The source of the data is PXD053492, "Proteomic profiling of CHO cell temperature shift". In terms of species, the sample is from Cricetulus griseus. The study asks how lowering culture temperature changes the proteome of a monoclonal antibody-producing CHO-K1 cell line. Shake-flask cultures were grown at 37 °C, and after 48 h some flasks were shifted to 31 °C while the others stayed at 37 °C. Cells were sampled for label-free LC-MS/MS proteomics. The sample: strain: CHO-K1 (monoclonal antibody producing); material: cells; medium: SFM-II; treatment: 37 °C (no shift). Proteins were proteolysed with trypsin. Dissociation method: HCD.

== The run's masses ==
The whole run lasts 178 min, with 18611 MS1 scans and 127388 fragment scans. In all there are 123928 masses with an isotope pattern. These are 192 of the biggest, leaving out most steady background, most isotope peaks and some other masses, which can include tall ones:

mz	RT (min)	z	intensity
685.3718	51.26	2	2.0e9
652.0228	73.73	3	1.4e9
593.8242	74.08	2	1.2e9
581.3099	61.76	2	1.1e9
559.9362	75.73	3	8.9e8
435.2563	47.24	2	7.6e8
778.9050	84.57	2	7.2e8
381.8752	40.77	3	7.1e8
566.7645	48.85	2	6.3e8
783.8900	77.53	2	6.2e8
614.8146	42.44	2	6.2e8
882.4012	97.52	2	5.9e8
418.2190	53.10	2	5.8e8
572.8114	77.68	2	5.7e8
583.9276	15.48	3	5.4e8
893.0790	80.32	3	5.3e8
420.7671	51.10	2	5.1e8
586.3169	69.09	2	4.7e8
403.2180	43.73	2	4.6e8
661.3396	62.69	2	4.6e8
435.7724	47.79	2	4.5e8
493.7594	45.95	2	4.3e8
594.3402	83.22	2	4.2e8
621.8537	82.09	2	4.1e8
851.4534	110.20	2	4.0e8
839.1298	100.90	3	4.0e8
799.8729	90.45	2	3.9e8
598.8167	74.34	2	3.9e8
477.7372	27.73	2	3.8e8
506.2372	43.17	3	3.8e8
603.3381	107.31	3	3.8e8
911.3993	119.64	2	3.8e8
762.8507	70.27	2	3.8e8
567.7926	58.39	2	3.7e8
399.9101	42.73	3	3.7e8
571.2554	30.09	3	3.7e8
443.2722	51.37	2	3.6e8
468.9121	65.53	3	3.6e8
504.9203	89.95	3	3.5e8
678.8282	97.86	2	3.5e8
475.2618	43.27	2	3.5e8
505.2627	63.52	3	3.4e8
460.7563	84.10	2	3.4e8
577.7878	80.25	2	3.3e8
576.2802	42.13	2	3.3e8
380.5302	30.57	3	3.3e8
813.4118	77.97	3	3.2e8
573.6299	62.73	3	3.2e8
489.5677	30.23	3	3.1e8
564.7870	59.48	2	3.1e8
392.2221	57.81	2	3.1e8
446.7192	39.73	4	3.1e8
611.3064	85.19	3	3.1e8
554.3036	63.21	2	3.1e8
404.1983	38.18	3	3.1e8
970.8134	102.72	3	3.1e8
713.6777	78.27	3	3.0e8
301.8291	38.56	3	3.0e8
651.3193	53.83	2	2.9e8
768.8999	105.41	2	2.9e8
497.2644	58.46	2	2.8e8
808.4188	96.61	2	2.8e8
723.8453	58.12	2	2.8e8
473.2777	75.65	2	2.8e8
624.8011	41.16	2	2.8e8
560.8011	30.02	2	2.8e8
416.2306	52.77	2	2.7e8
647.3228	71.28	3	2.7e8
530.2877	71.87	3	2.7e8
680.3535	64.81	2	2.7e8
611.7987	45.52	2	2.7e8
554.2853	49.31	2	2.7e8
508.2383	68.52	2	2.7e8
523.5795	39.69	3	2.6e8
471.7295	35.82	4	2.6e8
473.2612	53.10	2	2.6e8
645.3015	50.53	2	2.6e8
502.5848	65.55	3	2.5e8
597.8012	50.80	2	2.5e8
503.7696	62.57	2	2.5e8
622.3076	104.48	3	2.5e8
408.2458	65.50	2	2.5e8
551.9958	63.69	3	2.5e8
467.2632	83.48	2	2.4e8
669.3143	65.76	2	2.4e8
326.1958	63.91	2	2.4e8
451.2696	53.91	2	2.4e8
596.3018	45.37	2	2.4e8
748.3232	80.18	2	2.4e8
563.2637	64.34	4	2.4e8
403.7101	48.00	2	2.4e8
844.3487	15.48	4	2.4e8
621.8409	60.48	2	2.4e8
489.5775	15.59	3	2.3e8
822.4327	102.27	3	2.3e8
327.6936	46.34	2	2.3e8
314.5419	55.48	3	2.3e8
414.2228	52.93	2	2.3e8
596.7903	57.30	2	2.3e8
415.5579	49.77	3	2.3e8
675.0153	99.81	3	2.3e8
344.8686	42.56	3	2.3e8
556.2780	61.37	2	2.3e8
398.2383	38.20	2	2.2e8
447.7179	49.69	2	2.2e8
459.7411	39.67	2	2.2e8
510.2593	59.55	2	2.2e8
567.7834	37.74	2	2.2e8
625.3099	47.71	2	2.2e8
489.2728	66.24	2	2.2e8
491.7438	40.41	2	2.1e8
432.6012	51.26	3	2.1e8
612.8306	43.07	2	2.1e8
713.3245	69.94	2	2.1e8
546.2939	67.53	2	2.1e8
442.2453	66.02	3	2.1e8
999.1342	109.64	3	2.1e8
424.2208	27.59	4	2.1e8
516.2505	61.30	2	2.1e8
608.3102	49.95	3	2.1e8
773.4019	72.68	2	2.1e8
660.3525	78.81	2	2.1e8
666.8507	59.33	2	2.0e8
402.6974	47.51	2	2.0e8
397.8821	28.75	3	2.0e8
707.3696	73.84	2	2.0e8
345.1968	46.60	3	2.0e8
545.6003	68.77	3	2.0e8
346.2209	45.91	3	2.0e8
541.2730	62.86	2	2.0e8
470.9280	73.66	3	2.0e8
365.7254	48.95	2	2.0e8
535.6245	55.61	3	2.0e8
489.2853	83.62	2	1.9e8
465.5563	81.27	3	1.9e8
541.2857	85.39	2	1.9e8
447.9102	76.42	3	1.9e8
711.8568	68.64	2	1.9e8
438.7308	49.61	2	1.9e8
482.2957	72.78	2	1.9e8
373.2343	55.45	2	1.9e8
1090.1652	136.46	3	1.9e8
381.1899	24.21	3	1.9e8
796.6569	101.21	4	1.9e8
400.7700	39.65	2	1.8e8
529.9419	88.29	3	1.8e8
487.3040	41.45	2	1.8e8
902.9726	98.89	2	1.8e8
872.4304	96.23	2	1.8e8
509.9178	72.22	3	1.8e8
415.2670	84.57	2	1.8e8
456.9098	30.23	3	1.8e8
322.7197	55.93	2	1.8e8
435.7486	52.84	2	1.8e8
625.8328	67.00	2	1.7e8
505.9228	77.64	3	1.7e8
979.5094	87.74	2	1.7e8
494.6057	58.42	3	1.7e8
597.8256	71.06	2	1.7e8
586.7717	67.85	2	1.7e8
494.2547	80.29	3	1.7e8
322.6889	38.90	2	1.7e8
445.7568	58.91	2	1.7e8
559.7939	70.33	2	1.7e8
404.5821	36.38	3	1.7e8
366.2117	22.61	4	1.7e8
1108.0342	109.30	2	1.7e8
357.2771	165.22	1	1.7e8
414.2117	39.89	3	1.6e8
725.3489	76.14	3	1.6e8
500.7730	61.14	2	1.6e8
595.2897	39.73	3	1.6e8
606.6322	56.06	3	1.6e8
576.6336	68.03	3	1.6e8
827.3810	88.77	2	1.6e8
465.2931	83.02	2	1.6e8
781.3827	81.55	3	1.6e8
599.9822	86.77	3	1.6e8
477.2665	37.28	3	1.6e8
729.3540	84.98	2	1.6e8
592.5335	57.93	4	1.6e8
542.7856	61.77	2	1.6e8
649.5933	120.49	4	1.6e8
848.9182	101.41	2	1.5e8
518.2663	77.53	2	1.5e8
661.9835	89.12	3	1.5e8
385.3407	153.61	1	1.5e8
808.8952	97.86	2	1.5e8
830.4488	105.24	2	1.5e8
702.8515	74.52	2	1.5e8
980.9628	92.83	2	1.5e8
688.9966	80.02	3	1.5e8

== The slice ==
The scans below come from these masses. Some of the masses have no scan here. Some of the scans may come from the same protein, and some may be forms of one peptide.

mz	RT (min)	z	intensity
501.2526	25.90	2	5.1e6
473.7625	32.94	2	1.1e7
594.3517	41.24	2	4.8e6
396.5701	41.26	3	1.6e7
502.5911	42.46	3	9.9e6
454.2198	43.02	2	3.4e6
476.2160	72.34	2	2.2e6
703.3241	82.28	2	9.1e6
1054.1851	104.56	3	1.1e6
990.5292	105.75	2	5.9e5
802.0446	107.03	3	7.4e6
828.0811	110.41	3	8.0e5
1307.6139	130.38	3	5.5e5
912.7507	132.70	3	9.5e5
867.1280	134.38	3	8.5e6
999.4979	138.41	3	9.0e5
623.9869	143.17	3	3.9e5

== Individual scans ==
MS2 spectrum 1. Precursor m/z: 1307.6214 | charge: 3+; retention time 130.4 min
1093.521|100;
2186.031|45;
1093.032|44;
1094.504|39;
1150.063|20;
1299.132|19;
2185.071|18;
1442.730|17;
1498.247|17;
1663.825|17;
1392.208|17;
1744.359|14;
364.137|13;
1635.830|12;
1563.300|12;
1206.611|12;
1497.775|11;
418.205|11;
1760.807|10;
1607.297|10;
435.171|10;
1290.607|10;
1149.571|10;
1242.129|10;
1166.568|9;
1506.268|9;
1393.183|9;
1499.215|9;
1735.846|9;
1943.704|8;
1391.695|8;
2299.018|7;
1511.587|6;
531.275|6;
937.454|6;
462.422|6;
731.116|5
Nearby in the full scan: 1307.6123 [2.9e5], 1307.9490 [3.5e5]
Best match: TMMAC[Carbamidomethyl]GGSIQTSVNALIPDVLGHC[Carbamidomethyl]Q[Deamidated]LFEETQIGGER
Chance of being right: 15%
Lower-ranked matches: TMMAC[Carbamidomethyl]GGSIQTSVNALIPDVLGHC[Carbamidomethyl]QLFEETQ[Deamidated]IGGER [15%]; something else [70%]
Positional isomers that this scan does not fully resolve.
Explained peaks (first sequence):
- 418.205: y4
- 2186.031: y19
- 1093.521: y19²⁺
- 1150.063: y20²⁺
- 1206.611: y21²⁺
- 1242.129: y22²⁺
- 1299.132: y23²⁺
- 1392.208: y25²⁺
- 1442.730: y26²⁺
- 1563.300: y28²⁺
- 1663.825: y31²⁺
- 364.137: b3
- 435.171: b4
- 1735.846: b17
- 1290.607: y23-NH3²⁺
- 1497.775: y27-H2O²⁺
- 1498.247: y27-NH3²⁺

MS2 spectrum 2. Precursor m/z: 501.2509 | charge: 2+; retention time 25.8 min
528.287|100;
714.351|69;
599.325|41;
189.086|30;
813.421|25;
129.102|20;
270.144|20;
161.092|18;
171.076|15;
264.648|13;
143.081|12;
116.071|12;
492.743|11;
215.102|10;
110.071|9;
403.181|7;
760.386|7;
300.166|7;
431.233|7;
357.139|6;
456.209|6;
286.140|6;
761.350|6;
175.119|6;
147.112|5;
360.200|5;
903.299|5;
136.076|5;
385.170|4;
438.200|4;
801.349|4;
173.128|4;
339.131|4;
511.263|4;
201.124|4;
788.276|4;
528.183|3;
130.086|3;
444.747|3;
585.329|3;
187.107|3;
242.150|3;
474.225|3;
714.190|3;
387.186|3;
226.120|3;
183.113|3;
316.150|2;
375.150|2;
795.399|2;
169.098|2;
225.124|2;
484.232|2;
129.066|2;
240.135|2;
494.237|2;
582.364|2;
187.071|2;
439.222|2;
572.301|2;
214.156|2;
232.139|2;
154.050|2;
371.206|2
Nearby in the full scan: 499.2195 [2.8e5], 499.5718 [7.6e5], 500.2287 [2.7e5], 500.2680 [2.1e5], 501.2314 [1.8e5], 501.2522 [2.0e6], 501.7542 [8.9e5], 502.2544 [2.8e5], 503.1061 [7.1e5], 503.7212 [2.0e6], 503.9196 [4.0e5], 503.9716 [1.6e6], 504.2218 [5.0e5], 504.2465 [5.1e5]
Best match: STVDAPAGAGR
Chance of being right: 99%
Lower-ranked matches: -
Explained peaks:
- 175.119: y1
- 232.139: y2
- 360.200: y4
- 431.233: y5
- 528.287: y6
- 264.648: y6²⁺
- 599.325: y7
- 300.166: y7²⁺
- 714.351: y8
- 813.421: y9
- 189.086: b2
- 403.181: b4
- 511.263: y6-NH3
- 171.076: b2-H2O
- 270.144: b3-H2O
- 385.170: b4-H2O
- 456.209: b5-H2O
- 161.092: a2
- 492.743: p-NH3²⁺
- 129.066: int AG
- 169.098: int AP
- 173.128: int TV-CO
- 183.113: int TV-H2O
- 187.071: int DA
- 187.107: int VD-CO
- 201.124: int TV
- 215.102: int VD
- 226.120: int PAG
- 240.135: int APA
- 286.140: int VDA
- 316.150: int TVD
- 387.186: int TVDA

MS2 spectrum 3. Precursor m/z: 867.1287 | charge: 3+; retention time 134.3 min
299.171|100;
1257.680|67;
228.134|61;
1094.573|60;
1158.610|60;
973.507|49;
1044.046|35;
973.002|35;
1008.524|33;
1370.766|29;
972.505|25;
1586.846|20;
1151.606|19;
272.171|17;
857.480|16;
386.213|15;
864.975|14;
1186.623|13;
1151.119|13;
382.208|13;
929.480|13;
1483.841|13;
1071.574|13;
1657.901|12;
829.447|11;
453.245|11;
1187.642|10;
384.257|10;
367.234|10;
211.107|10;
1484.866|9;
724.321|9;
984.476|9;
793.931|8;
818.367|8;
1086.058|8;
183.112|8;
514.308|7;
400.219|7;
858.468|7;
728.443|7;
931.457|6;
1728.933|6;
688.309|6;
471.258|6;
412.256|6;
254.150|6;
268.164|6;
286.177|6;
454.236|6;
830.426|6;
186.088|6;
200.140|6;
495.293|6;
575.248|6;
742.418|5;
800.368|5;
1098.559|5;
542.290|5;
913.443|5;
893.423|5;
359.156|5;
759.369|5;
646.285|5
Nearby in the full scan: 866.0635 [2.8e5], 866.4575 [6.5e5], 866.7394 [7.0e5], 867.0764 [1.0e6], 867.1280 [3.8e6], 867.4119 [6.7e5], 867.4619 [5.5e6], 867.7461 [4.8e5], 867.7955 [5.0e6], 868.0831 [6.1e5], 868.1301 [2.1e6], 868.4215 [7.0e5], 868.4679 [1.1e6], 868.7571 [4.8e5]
Best match: INALTAASEAACLIVSVDETIKNPR
Chance of being right: 99%
Lower-ranked matches: -
Explained peaks:
- 272.171: y2
- 386.213: y3
- 514.308: y4
- 728.443: y6
- 857.480: y7
- 972.505: y8
- 1071.574: y9
- 1158.610: y10
- 1257.680: y11
- 1370.766: y12
- 1483.841: y13
- 1586.846: y14
- 793.931: y14²⁺
- 1657.901: y15
- 829.447: y15²⁺
- 1728.933: y16
- 864.975: y16²⁺
- 929.480: y17²⁺
- 973.002: y18²⁺
- 1008.524: y19²⁺
- 1044.046: y20²⁺
- 1094.573: y21²⁺
- 1151.119: y22²⁺
- 1186.623: y23²⁺
- 228.134: b2
- 299.171: b3
- 412.256: b4
- 742.418: b8
- 1086.058: y21-NH3²⁺
- 211.107: b2-NH3
- 495.293: b5-H2O
- 200.140: a2
- 384.257: a4
- 186.088: int NA
- 268.164: int ALT-H2O
- 286.177: int ALT
- 359.156: int AASE
- 400.219: int NALT
- 973.507: y18²⁺+i

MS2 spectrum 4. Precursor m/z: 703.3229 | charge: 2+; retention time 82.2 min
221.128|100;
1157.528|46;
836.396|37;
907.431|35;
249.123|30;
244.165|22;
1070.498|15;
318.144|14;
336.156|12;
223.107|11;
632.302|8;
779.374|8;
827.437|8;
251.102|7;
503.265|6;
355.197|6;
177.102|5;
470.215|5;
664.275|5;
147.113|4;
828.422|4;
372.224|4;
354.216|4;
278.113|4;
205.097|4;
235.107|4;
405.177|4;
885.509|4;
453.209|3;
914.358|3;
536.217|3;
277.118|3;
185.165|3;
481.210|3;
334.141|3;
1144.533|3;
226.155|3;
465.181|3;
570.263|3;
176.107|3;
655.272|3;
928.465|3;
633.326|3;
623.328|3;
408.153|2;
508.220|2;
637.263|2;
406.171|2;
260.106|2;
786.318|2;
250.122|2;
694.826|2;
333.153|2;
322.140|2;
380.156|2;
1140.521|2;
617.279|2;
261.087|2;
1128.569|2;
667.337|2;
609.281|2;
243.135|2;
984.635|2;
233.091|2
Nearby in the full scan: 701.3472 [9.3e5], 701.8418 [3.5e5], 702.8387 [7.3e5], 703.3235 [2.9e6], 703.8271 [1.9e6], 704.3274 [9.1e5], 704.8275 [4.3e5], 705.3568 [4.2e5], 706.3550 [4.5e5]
Best match: TFSYAGFEMQPK
Chance of being right: 99%
Lower-ranked matches: -
Explained peaks:
- 147.113: y1
- 244.165: y2
- 372.224: y3
- 503.265: y4
- 632.302: y5
- 779.374: y6
- 836.396: y7
- 907.431: y8
- 1070.498: y9
- 1157.528: y10
- 249.123: b2
- 336.156: b3
- 226.155: y2-H2O
- 354.216: y3-H2O
- 355.197: y3-NH3
- 318.144: b3-H2O
- 481.210: b4-H2O
- 221.128: a2
- 177.102: int GF-CO
- 205.097: int GF
- 223.107: int SY-CO
- 233.091: int SY-H2O
- 235.107: int FS
- 251.102: int SY
- 260.106: int MQ
- 277.118: int FE
- 322.140: int SYA
- 334.141: int GFE
- 405.177: int AGFE
- 465.181: int GFEM
- 536.217: int FEMQ

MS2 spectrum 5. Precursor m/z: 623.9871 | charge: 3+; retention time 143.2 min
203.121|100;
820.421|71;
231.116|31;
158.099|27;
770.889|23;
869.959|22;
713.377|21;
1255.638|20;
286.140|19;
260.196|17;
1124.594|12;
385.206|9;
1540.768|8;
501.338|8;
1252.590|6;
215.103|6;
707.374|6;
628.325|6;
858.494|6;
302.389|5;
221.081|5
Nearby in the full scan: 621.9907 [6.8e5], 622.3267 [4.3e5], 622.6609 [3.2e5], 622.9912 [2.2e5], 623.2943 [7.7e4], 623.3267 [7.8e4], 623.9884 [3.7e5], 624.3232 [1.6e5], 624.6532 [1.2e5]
Best match: MVVDAVMMLDELLQLK + a sodium ion in place of a proton (+21.982 Da) (site open)
Chance of being right: 90%
Lower-ranked matches: -
Explained peaks:
- 260.196: y2
- 501.338: y4
- 1124.594: y9
- 1255.638: y10
- 628.325: y10²⁺
- 713.377: y12²⁺
- 1540.768: y13
- 770.889: y13²⁺
- 820.421: y14²⁺
- 869.959: y15²⁺
- 231.116: b2
- 203.121: a2
- 215.103: int VD
- 286.140: int VDA
- 385.206: int VVDA

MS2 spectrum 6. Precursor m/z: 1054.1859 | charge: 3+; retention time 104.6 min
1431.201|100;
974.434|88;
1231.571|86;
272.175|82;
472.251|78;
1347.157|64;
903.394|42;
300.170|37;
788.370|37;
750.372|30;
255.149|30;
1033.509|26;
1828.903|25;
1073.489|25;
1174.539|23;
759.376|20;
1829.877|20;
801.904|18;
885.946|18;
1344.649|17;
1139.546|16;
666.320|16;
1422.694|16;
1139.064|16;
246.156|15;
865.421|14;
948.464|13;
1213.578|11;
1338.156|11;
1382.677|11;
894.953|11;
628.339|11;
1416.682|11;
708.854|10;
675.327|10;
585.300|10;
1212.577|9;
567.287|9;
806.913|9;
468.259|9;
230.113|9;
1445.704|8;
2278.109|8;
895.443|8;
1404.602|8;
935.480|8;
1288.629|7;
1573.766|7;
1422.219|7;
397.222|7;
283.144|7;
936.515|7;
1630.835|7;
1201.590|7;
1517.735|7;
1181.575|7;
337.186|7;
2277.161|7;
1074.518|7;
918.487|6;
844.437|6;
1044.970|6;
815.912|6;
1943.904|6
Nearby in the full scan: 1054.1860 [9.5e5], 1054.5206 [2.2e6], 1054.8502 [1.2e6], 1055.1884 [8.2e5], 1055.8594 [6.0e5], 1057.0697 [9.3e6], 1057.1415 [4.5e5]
Best match: WLPAPATFPVHDPASGATLGTVADC[Carbamidomethyl]GVPEAR
Chance of being right: 99%
Lower-ranked matches: -
Explained peaks:
- 246.156: y2
- 472.251: y4
- 628.339: y6
- 788.370: y7
- 903.394: y8
- 974.434: y9
- 1073.489: y10
- 1174.539: y11
- 1231.571: y12
- 1344.649: y13
- 1445.704: y14
- 1573.766: y16
- 1828.903: y19
- 1943.904: y20
- 1139.064: y23²⁺
- 1212.577: y24²⁺
- 1347.157: y27²⁺
- 1382.677: y28²⁺
- 1431.201: y29²⁺
- 300.170: b2
- 397.222: b3
- 468.259: b4
- 1213.578: y12-H2O
- 750.372: y15-NH3²⁺
- 1338.156: y27-H2O²⁺
- 1422.694: y29-NH3²⁺
- 272.175: a2
- 230.113: int GAT
- 337.186: int PAPA
- 585.300: int PAPATF

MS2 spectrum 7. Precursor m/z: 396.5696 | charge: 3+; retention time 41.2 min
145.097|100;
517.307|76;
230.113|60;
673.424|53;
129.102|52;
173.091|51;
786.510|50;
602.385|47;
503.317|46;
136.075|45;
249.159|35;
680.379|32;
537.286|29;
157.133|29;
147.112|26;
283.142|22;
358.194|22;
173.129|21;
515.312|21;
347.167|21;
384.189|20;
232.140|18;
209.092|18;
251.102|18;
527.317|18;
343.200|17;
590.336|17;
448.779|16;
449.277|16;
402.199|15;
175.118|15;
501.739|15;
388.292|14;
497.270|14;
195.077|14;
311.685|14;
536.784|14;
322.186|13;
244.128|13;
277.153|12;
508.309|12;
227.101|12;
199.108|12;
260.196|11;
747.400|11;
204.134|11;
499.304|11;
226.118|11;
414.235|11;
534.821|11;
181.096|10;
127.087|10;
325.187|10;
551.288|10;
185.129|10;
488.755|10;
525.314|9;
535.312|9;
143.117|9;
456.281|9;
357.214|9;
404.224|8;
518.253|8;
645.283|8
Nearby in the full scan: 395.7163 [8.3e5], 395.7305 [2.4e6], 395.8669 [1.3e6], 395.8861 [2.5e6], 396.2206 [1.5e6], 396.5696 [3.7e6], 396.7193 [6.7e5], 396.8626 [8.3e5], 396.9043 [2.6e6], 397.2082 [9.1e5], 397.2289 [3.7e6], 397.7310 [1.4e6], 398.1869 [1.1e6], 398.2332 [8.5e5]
Best match: TATQLAVDKIK
Chance of being right: 99%
Lower-ranked matches: -
Explained peaks:
- 147.112: y1
- 260.196: y2
- 388.292: y3
- 503.317: y4
- 602.385: y5
- 673.424: y6
- 786.510: y7
- 508.309: y9²⁺
- 173.091: b2
- 402.199: b4
- 129.102: y1-H2O
- 448.779: y8-H2O²⁺
- 449.277: y8-NH3²⁺
- 499.304: y9-H2O²⁺
- 534.821: y10-H2O²⁺
- 535.312: y10-NH3²⁺
- 384.189: b4-H2O
- 497.270: b5-H2O
- 145.097: a2
- 357.214: int DKI
- 414.235: int ATQL
- 456.281: int VDKI

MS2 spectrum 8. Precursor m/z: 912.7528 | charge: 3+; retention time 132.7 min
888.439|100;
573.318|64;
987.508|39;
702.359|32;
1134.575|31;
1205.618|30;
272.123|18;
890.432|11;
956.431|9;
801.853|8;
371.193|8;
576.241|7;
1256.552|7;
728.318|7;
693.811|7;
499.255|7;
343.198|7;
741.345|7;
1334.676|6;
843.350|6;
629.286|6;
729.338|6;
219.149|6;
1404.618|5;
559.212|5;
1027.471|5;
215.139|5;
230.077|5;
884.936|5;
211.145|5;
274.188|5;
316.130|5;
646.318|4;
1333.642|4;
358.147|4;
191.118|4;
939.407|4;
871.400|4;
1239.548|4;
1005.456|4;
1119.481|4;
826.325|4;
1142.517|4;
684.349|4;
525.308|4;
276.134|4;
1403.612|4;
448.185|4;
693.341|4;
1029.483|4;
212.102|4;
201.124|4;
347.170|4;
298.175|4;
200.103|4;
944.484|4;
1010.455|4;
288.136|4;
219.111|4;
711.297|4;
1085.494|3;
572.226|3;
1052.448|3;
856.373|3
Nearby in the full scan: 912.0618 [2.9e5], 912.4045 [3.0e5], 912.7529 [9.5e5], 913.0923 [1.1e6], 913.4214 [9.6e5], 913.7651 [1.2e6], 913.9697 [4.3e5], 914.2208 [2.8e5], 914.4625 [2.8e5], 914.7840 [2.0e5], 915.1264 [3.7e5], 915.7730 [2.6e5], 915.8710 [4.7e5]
Best match: GVDVNNEDIADNFQAFVWEPAMVR
Chance of being right: 90%
Lower-ranked matches: -
Explained peaks:
- 274.188: y2
- 573.318: y5
- 702.359: y6
- 888.439: y7
- 987.508: y8
- 1134.575: y9
- 1205.618: y10
- 272.123: b3
- 371.193: b4
- 728.318: b7
- 843.350: b8
- 956.431: b9
- 1027.471: b10
- 1256.552: b12
- 1403.612: b13
- 684.349: y6-H2O
- 711.297: b7-NH3
- 826.325: b8-NH3
- 939.407: b9-NH3
- 1010.455: b10-NH3
- 343.198: a4
- 191.118: int AF-CO
- 200.103: int QA
- 219.111: int AF
- 230.077: int DN
- 276.134: int FQ
- 288.136: int WE-CO
- 316.130: int WE
- 347.170: int FQA
- 448.185: int ADNF
- 1404.618: b13+i

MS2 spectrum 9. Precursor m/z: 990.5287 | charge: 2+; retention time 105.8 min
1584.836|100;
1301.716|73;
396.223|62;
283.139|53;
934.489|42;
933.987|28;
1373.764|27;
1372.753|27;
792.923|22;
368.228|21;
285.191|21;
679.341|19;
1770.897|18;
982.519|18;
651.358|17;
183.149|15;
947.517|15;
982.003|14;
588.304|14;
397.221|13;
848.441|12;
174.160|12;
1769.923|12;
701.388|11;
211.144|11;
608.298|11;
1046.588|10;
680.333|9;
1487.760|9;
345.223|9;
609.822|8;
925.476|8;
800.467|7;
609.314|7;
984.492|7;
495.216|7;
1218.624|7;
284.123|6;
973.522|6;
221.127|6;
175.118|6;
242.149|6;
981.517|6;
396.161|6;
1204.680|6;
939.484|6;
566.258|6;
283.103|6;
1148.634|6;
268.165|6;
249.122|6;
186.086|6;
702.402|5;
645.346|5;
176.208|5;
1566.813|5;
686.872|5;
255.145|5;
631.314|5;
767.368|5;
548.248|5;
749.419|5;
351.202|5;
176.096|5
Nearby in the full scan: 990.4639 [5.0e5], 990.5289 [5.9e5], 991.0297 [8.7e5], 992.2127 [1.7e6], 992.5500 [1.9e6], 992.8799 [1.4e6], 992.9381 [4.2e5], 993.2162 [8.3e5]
Best match: LPGQPDAPGTVFVLGGEGLR
Chance of being right: 99%
Lower-ranked matches: -
Explained peaks:
- 175.118: y1
- 345.223: y3
- 588.304: y6
- 701.388: y7
- 800.467: y8
- 947.517: y9
- 1046.588: y10
- 1204.680: y12
- 1301.716: y13
- 651.358: y13²⁺
- 1372.753: y14
- 686.872: y14²⁺
- 1487.760: y15
- 1584.836: y16
- 792.923: y16²⁺
- 1769.923: y18
- 933.987: y19²⁺
- 211.144: b2
- 268.165: b3
- 396.223: b4
- 608.298: b6
- 679.341: b7
- 1566.813: y16-H2O
- 848.441: y17-NH3²⁺
- 925.476: y19-NH3²⁺
- 183.149: a2
- 368.228: a4
- 981.517: p-H2O²⁺
- 982.003: p-NH3²⁺
- 186.086: int GQ
- 283.139: int PGQ
- 284.123: int PDA
- 495.216: int PGQPD
- 566.258: int PGQPDA
- 934.489: y19²⁺+i
- 1373.764: y14+i

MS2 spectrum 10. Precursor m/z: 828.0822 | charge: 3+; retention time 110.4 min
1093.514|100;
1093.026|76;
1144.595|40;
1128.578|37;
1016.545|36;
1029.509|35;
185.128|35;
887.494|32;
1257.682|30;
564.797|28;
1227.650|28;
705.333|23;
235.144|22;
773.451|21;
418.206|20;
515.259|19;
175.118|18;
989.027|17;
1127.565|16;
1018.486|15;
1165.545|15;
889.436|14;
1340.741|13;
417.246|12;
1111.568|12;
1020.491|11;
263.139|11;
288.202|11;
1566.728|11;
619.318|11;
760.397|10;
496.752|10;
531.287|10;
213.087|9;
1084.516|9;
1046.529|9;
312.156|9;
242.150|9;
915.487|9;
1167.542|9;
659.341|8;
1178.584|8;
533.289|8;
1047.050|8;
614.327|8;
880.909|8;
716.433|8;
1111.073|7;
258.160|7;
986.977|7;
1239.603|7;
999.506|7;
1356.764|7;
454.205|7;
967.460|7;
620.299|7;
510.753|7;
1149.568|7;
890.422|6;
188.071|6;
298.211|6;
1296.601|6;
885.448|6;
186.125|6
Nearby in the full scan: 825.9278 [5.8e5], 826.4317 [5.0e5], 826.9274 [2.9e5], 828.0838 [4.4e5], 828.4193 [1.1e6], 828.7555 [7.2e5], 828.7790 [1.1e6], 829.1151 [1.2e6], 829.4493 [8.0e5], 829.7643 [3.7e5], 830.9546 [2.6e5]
Best match: ALIPDVLGHC[Carbamidomethyl]QLFEETQIGGER
Chance of being right: 99%
Lower-ranked matches: -
Explained peaks:
- 175.118: y1
- 418.206: y4
- 531.287: y5
- 659.341: y6
- 760.397: y7
- 889.436: y8
- 1018.486: y9
- 1165.545: y10
- 1566.728: y13
- 880.909: y15²⁺
- 986.977: y17²⁺
- 1093.026: y19²⁺
- 1149.568: y20²⁺
- 185.128: b2
- 298.211: b3
- 1084.516: y19-NH3²⁺
- 967.460: b17-H2O²⁺
- 312.156: int PDV
- 619.318: int PDVLGH

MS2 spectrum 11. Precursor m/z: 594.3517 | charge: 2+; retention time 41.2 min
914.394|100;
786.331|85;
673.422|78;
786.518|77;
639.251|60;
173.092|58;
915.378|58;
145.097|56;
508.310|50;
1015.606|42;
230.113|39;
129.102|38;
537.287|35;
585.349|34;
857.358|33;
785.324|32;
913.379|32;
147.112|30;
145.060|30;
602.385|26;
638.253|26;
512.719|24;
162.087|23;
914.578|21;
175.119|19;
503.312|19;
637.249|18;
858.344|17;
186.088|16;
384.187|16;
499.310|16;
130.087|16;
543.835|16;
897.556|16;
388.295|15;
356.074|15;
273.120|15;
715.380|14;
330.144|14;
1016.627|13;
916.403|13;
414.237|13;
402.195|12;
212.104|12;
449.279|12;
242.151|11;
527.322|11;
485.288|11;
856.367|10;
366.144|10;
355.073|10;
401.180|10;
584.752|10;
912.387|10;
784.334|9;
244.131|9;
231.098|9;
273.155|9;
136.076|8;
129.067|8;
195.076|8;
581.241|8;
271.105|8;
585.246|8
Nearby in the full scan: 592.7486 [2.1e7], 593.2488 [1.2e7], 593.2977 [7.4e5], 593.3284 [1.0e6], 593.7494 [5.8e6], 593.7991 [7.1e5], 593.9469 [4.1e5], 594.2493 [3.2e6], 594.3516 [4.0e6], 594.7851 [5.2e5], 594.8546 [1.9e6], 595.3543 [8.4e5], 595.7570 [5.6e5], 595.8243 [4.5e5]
Same neutral mass as scan 7, in a different charge state and at about the same time. Shared peaks include scan 7's b4, y1, y3, y4, y5, y6, y7 and y9²⁺.
Best match: TATQLAVDKIK
Chance of being right: 99%
Lower-ranked matches: -
Explained peaks:
- 147.112: y1
- 388.295: y3
- 503.312: y4
- 602.385: y5
- 673.422: y6
- 786.518: y7
- 914.578: y8
- 1015.606: y9
- 508.310: y9²⁺
- 543.835: y10²⁺
- 173.092: b2
- 402.195: b4
- 129.102: y1-H2O
- 130.087: y1-NH3
- 897.556: y8-NH3
- 449.279: y8-NH3²⁺
- 499.310: y9-H2O²⁺
- 384.187: b4-H2O
- 145.097: a2
- 585.349: p-H2O²⁺
- 414.237: int ATQL

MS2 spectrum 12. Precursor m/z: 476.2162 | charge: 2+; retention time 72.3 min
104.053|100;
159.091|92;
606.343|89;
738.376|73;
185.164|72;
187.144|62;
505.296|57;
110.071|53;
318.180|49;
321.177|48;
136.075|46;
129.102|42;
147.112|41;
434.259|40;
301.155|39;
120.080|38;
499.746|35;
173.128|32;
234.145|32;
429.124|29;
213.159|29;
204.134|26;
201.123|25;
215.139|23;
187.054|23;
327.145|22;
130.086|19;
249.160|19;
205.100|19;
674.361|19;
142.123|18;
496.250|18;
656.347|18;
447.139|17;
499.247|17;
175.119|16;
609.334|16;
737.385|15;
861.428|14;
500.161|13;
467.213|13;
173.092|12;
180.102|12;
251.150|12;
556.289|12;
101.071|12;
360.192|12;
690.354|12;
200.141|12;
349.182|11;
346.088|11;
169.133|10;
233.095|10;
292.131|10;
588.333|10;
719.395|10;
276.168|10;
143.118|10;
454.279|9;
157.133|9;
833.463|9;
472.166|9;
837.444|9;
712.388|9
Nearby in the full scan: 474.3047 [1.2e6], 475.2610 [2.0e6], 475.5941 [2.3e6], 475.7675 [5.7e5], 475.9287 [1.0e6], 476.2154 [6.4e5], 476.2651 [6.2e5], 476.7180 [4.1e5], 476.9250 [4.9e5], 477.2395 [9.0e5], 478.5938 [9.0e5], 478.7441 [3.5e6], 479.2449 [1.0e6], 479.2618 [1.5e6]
Best match: C[Pyro-carbamidomethyl]AMTALSSK
Chance of being right: 75%
Lower-ranked matches: something else [25%]
Explained peaks:
- 147.112: y1
- 234.145: y2
- 321.177: y3
- 434.259: y4
- 505.296: y5
- 606.343: y6
- 737.385: y7
- 346.088: b3
- 447.139: b4
- 129.102: y1-H2O
- 130.086: y1-NH3
- 588.333: y6-H2O
- 360.192: y7-H2O²⁺
- 429.124: b4-H2O
- 500.161: b5-H2O
- 187.054: a2
- 467.213: p-H2O²⁺
- 104.053: imm M

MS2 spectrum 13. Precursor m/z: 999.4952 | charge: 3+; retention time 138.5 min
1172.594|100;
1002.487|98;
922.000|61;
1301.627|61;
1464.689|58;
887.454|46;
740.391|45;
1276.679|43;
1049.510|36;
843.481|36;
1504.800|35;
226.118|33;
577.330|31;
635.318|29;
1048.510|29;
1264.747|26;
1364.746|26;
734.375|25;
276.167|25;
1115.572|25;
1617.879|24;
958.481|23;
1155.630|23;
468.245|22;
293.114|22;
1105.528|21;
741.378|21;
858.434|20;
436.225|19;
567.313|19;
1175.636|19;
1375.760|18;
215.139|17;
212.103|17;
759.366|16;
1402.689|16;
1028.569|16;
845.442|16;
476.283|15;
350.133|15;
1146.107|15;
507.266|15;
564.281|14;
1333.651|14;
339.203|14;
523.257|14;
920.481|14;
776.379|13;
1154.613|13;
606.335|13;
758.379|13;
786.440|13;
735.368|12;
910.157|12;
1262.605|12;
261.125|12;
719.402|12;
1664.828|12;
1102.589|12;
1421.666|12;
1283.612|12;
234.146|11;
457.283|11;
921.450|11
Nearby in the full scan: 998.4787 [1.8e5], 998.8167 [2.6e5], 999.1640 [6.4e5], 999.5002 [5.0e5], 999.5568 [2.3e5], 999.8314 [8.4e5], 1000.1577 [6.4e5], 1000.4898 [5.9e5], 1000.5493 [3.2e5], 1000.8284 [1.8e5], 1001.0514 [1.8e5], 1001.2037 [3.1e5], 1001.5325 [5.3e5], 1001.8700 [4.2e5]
Best match: VSMELGGLAPFIVFDSAN[Deamidated]VDQAVAGAMASK
Chance of being right: 65%
Lower-ranked matches: VSMELGGLAPFIVFDSANVDQ[Deamidated]AVAGAMASK [20%]; something else [15%]
Positional isomers that this scan does not fully resolve.
Explained peaks (first sequence):
- 234.146: y2
- 436.225: y4
- 507.266: y5
- 564.281: y6
- 635.318: y7
- 734.375: y8
- 1048.510: y11
- 1262.605: y13
- 1333.651: y14
- 1105.528: y22²⁺
- 858.434: b9
- 1402.689: y15-H2O
- 1049.510: y11+i

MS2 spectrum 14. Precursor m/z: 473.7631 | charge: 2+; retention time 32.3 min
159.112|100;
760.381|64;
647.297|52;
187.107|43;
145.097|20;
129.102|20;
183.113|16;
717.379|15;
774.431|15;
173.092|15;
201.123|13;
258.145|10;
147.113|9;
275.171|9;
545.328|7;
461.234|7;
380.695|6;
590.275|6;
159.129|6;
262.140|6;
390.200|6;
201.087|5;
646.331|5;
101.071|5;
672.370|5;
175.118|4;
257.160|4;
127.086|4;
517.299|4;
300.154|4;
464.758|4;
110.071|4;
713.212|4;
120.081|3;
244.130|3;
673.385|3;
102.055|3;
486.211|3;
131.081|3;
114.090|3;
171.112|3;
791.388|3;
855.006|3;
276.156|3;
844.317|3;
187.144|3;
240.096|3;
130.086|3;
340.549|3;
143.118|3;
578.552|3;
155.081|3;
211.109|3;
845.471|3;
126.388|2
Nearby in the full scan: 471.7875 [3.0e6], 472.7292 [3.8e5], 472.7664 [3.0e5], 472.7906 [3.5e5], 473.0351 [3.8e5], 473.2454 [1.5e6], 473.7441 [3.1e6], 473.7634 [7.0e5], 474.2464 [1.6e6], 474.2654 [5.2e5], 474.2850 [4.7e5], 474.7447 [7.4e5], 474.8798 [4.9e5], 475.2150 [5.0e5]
Compared with scan 7, this peptide measures about 241.18 Da lighter. Recurring here: scan 7's b2 and y1. Moved by the same mass: scan 7's y4 to 262.140 (y2 here), y7 to 545.328 (y5 here).
Best match: TATQLAVDK
Chance of being right: 99%
Lower-ranked matches: -
Explained peaks:
- 147.113: y1
- 262.140: y2
- 545.328: y5
- 673.385: y6
- 774.431: y7
- 845.471: y8
- 173.092: b2
- 129.102: y1-H2O
- 130.086: y1-NH3
- 244.130: y2-H2O
- 155.081: b2-H2O
- 145.097: a2
- 464.758: p-H2O²⁺
- 101.071: imm Q

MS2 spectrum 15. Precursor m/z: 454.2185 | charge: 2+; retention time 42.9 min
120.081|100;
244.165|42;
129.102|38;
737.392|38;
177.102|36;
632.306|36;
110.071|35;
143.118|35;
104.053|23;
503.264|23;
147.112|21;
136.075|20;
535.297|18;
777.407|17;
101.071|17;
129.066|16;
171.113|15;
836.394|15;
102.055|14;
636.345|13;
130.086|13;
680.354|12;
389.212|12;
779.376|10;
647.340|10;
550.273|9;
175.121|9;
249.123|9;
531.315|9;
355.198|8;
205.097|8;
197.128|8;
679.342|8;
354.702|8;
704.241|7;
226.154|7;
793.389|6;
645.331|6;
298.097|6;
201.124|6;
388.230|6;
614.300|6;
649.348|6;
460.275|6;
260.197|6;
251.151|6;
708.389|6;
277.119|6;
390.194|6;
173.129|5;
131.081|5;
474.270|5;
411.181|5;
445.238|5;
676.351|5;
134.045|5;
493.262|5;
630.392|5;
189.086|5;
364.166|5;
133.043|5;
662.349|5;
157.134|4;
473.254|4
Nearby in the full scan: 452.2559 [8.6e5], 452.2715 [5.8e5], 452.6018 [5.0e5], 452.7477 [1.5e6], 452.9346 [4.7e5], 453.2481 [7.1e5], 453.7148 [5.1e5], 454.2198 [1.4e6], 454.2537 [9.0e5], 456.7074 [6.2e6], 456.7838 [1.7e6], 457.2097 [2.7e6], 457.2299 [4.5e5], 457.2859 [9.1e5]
Relative to scan 4, this peptide measures about 498.21 Da lighter. The peaks in common include that scan's y1, y2, y4, y5, y6 and y7.
Best match: AGFEMQPK
Chance of being right: 99%
Lower-ranked matches: -
Explained peaks:
- 147.112: y1
- 244.165: y2
- 503.264: y4
- 632.306: y5
- 779.376: y6
- 390.194: y6²⁺
- 836.394: y7
- 129.066: b2
- 129.102: y1-H2O
- 130.086: y1-NH3
- 226.154: y2-H2O
- 355.198: y3-NH3
- 614.300: y5-H2O
- 101.071: a2
- 102.055: imm E
- 104.053: imm M
- 120.081: imm F

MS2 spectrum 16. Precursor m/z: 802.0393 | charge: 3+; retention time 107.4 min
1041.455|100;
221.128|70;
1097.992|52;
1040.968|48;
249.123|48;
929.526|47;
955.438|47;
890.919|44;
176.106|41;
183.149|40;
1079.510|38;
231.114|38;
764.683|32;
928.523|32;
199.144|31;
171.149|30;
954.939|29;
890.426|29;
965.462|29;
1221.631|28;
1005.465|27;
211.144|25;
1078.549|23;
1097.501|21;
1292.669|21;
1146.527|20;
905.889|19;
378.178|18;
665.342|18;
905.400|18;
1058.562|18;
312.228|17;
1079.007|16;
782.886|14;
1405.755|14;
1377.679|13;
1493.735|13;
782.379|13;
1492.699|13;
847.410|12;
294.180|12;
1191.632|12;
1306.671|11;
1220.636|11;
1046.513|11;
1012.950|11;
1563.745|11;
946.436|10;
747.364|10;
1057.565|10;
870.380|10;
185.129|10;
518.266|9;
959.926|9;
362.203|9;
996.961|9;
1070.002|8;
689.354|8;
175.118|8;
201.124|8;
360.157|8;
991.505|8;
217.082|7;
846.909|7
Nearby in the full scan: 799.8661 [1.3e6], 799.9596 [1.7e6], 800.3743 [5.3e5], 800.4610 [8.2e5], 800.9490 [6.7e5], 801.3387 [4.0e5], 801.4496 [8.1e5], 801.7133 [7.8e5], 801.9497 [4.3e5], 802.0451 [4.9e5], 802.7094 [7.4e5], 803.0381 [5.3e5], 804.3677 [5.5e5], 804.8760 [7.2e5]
Best match: LPIGDVATQ[Deamidated]YFADRDMFC[Carbamidomethyl]AGR
Chance of being right: 40%
Lower-ranked matches: something else [60%]
Explained peaks:
- 175.118: y1
- 905.400: y15²⁺
- 954.939: y16²⁺
- 1040.968: y18²⁺
- 1097.501: y19²⁺
- 211.144: b2
- 946.436: y16-NH3²⁺
- 183.149: a2
- 955.438: y16²⁺+i

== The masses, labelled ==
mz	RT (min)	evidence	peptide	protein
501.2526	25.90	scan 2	STVDAPAGAGR	Cct7
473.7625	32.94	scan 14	TATQLAVDK	Cct7
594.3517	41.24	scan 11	TATQLAVDKIK	Cct7
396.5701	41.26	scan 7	TATQLAVDKIK	Cct7
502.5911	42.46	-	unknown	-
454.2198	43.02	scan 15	AGFEMQPK	Cct7
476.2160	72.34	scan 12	C[Pyro-carbamidomethyl]AMTALSSK (uncertain)	Cct7, if the peptide is right
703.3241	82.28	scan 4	TFSYAGFEMQPK	Cct7
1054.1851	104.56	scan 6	WLPAPATFPVHDPASGATLGTVADC[Carbamidomethyl]GVPEAR	Aldh5a1
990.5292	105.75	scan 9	LPGQPDAPGTVFVLGGEGLR	Pdxp
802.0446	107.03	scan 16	LPIGDVATQ[Deamidated]YFADRDMFC[Carbamidomethyl]AGR (only a guess)	Cct7, if the peptide is right
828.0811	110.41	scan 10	ALIPDVLGHC[Carbamidomethyl]QLFEETQIGGER	Cct7
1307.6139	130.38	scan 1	TMMAC[Carbamidomethyl]GGSIQTSVNALIPDVLGHC[Carbamidomethyl]Q[Deamidated]LFEETQIGGER (only a guess)	Cct7, if the peptide is right
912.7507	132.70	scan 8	GVDVNNEDIADNFQAFVWEPAMVR	Cct7
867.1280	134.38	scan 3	INALTAASEAACLIVSVDETIKNPR	Cct7
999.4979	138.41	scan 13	VSMELGGLAPFIVFDSAN[Deamidated]VDQAVAGAMASK (site uncertain)	Aldh5a1
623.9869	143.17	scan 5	MVVDAVMMLDELLQLK and a sodium ion in place of a proton (+21.982 Da), position not fixed by the fragments	Cct7

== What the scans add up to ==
- Scans 2, 3, 4, 5, 7, 8, 10, 11, 14 and 15: 9 peptides of T-complex protein 1 subunit eta (Cct7, A0A8C2LPX1). These scans cover residues 127-137, 178-193, 219-230, 336-357 and 476-535 of its 543 residues. Scans 1, 12 and 16 may belong here too.
- Scans 6 and 13: 2 peptides of Succinate-semialdehyde dehydrogenase (Aldh5a1, A0A8C2M040). These scans cover residues 58-88 and 292-321 of its 524 residues.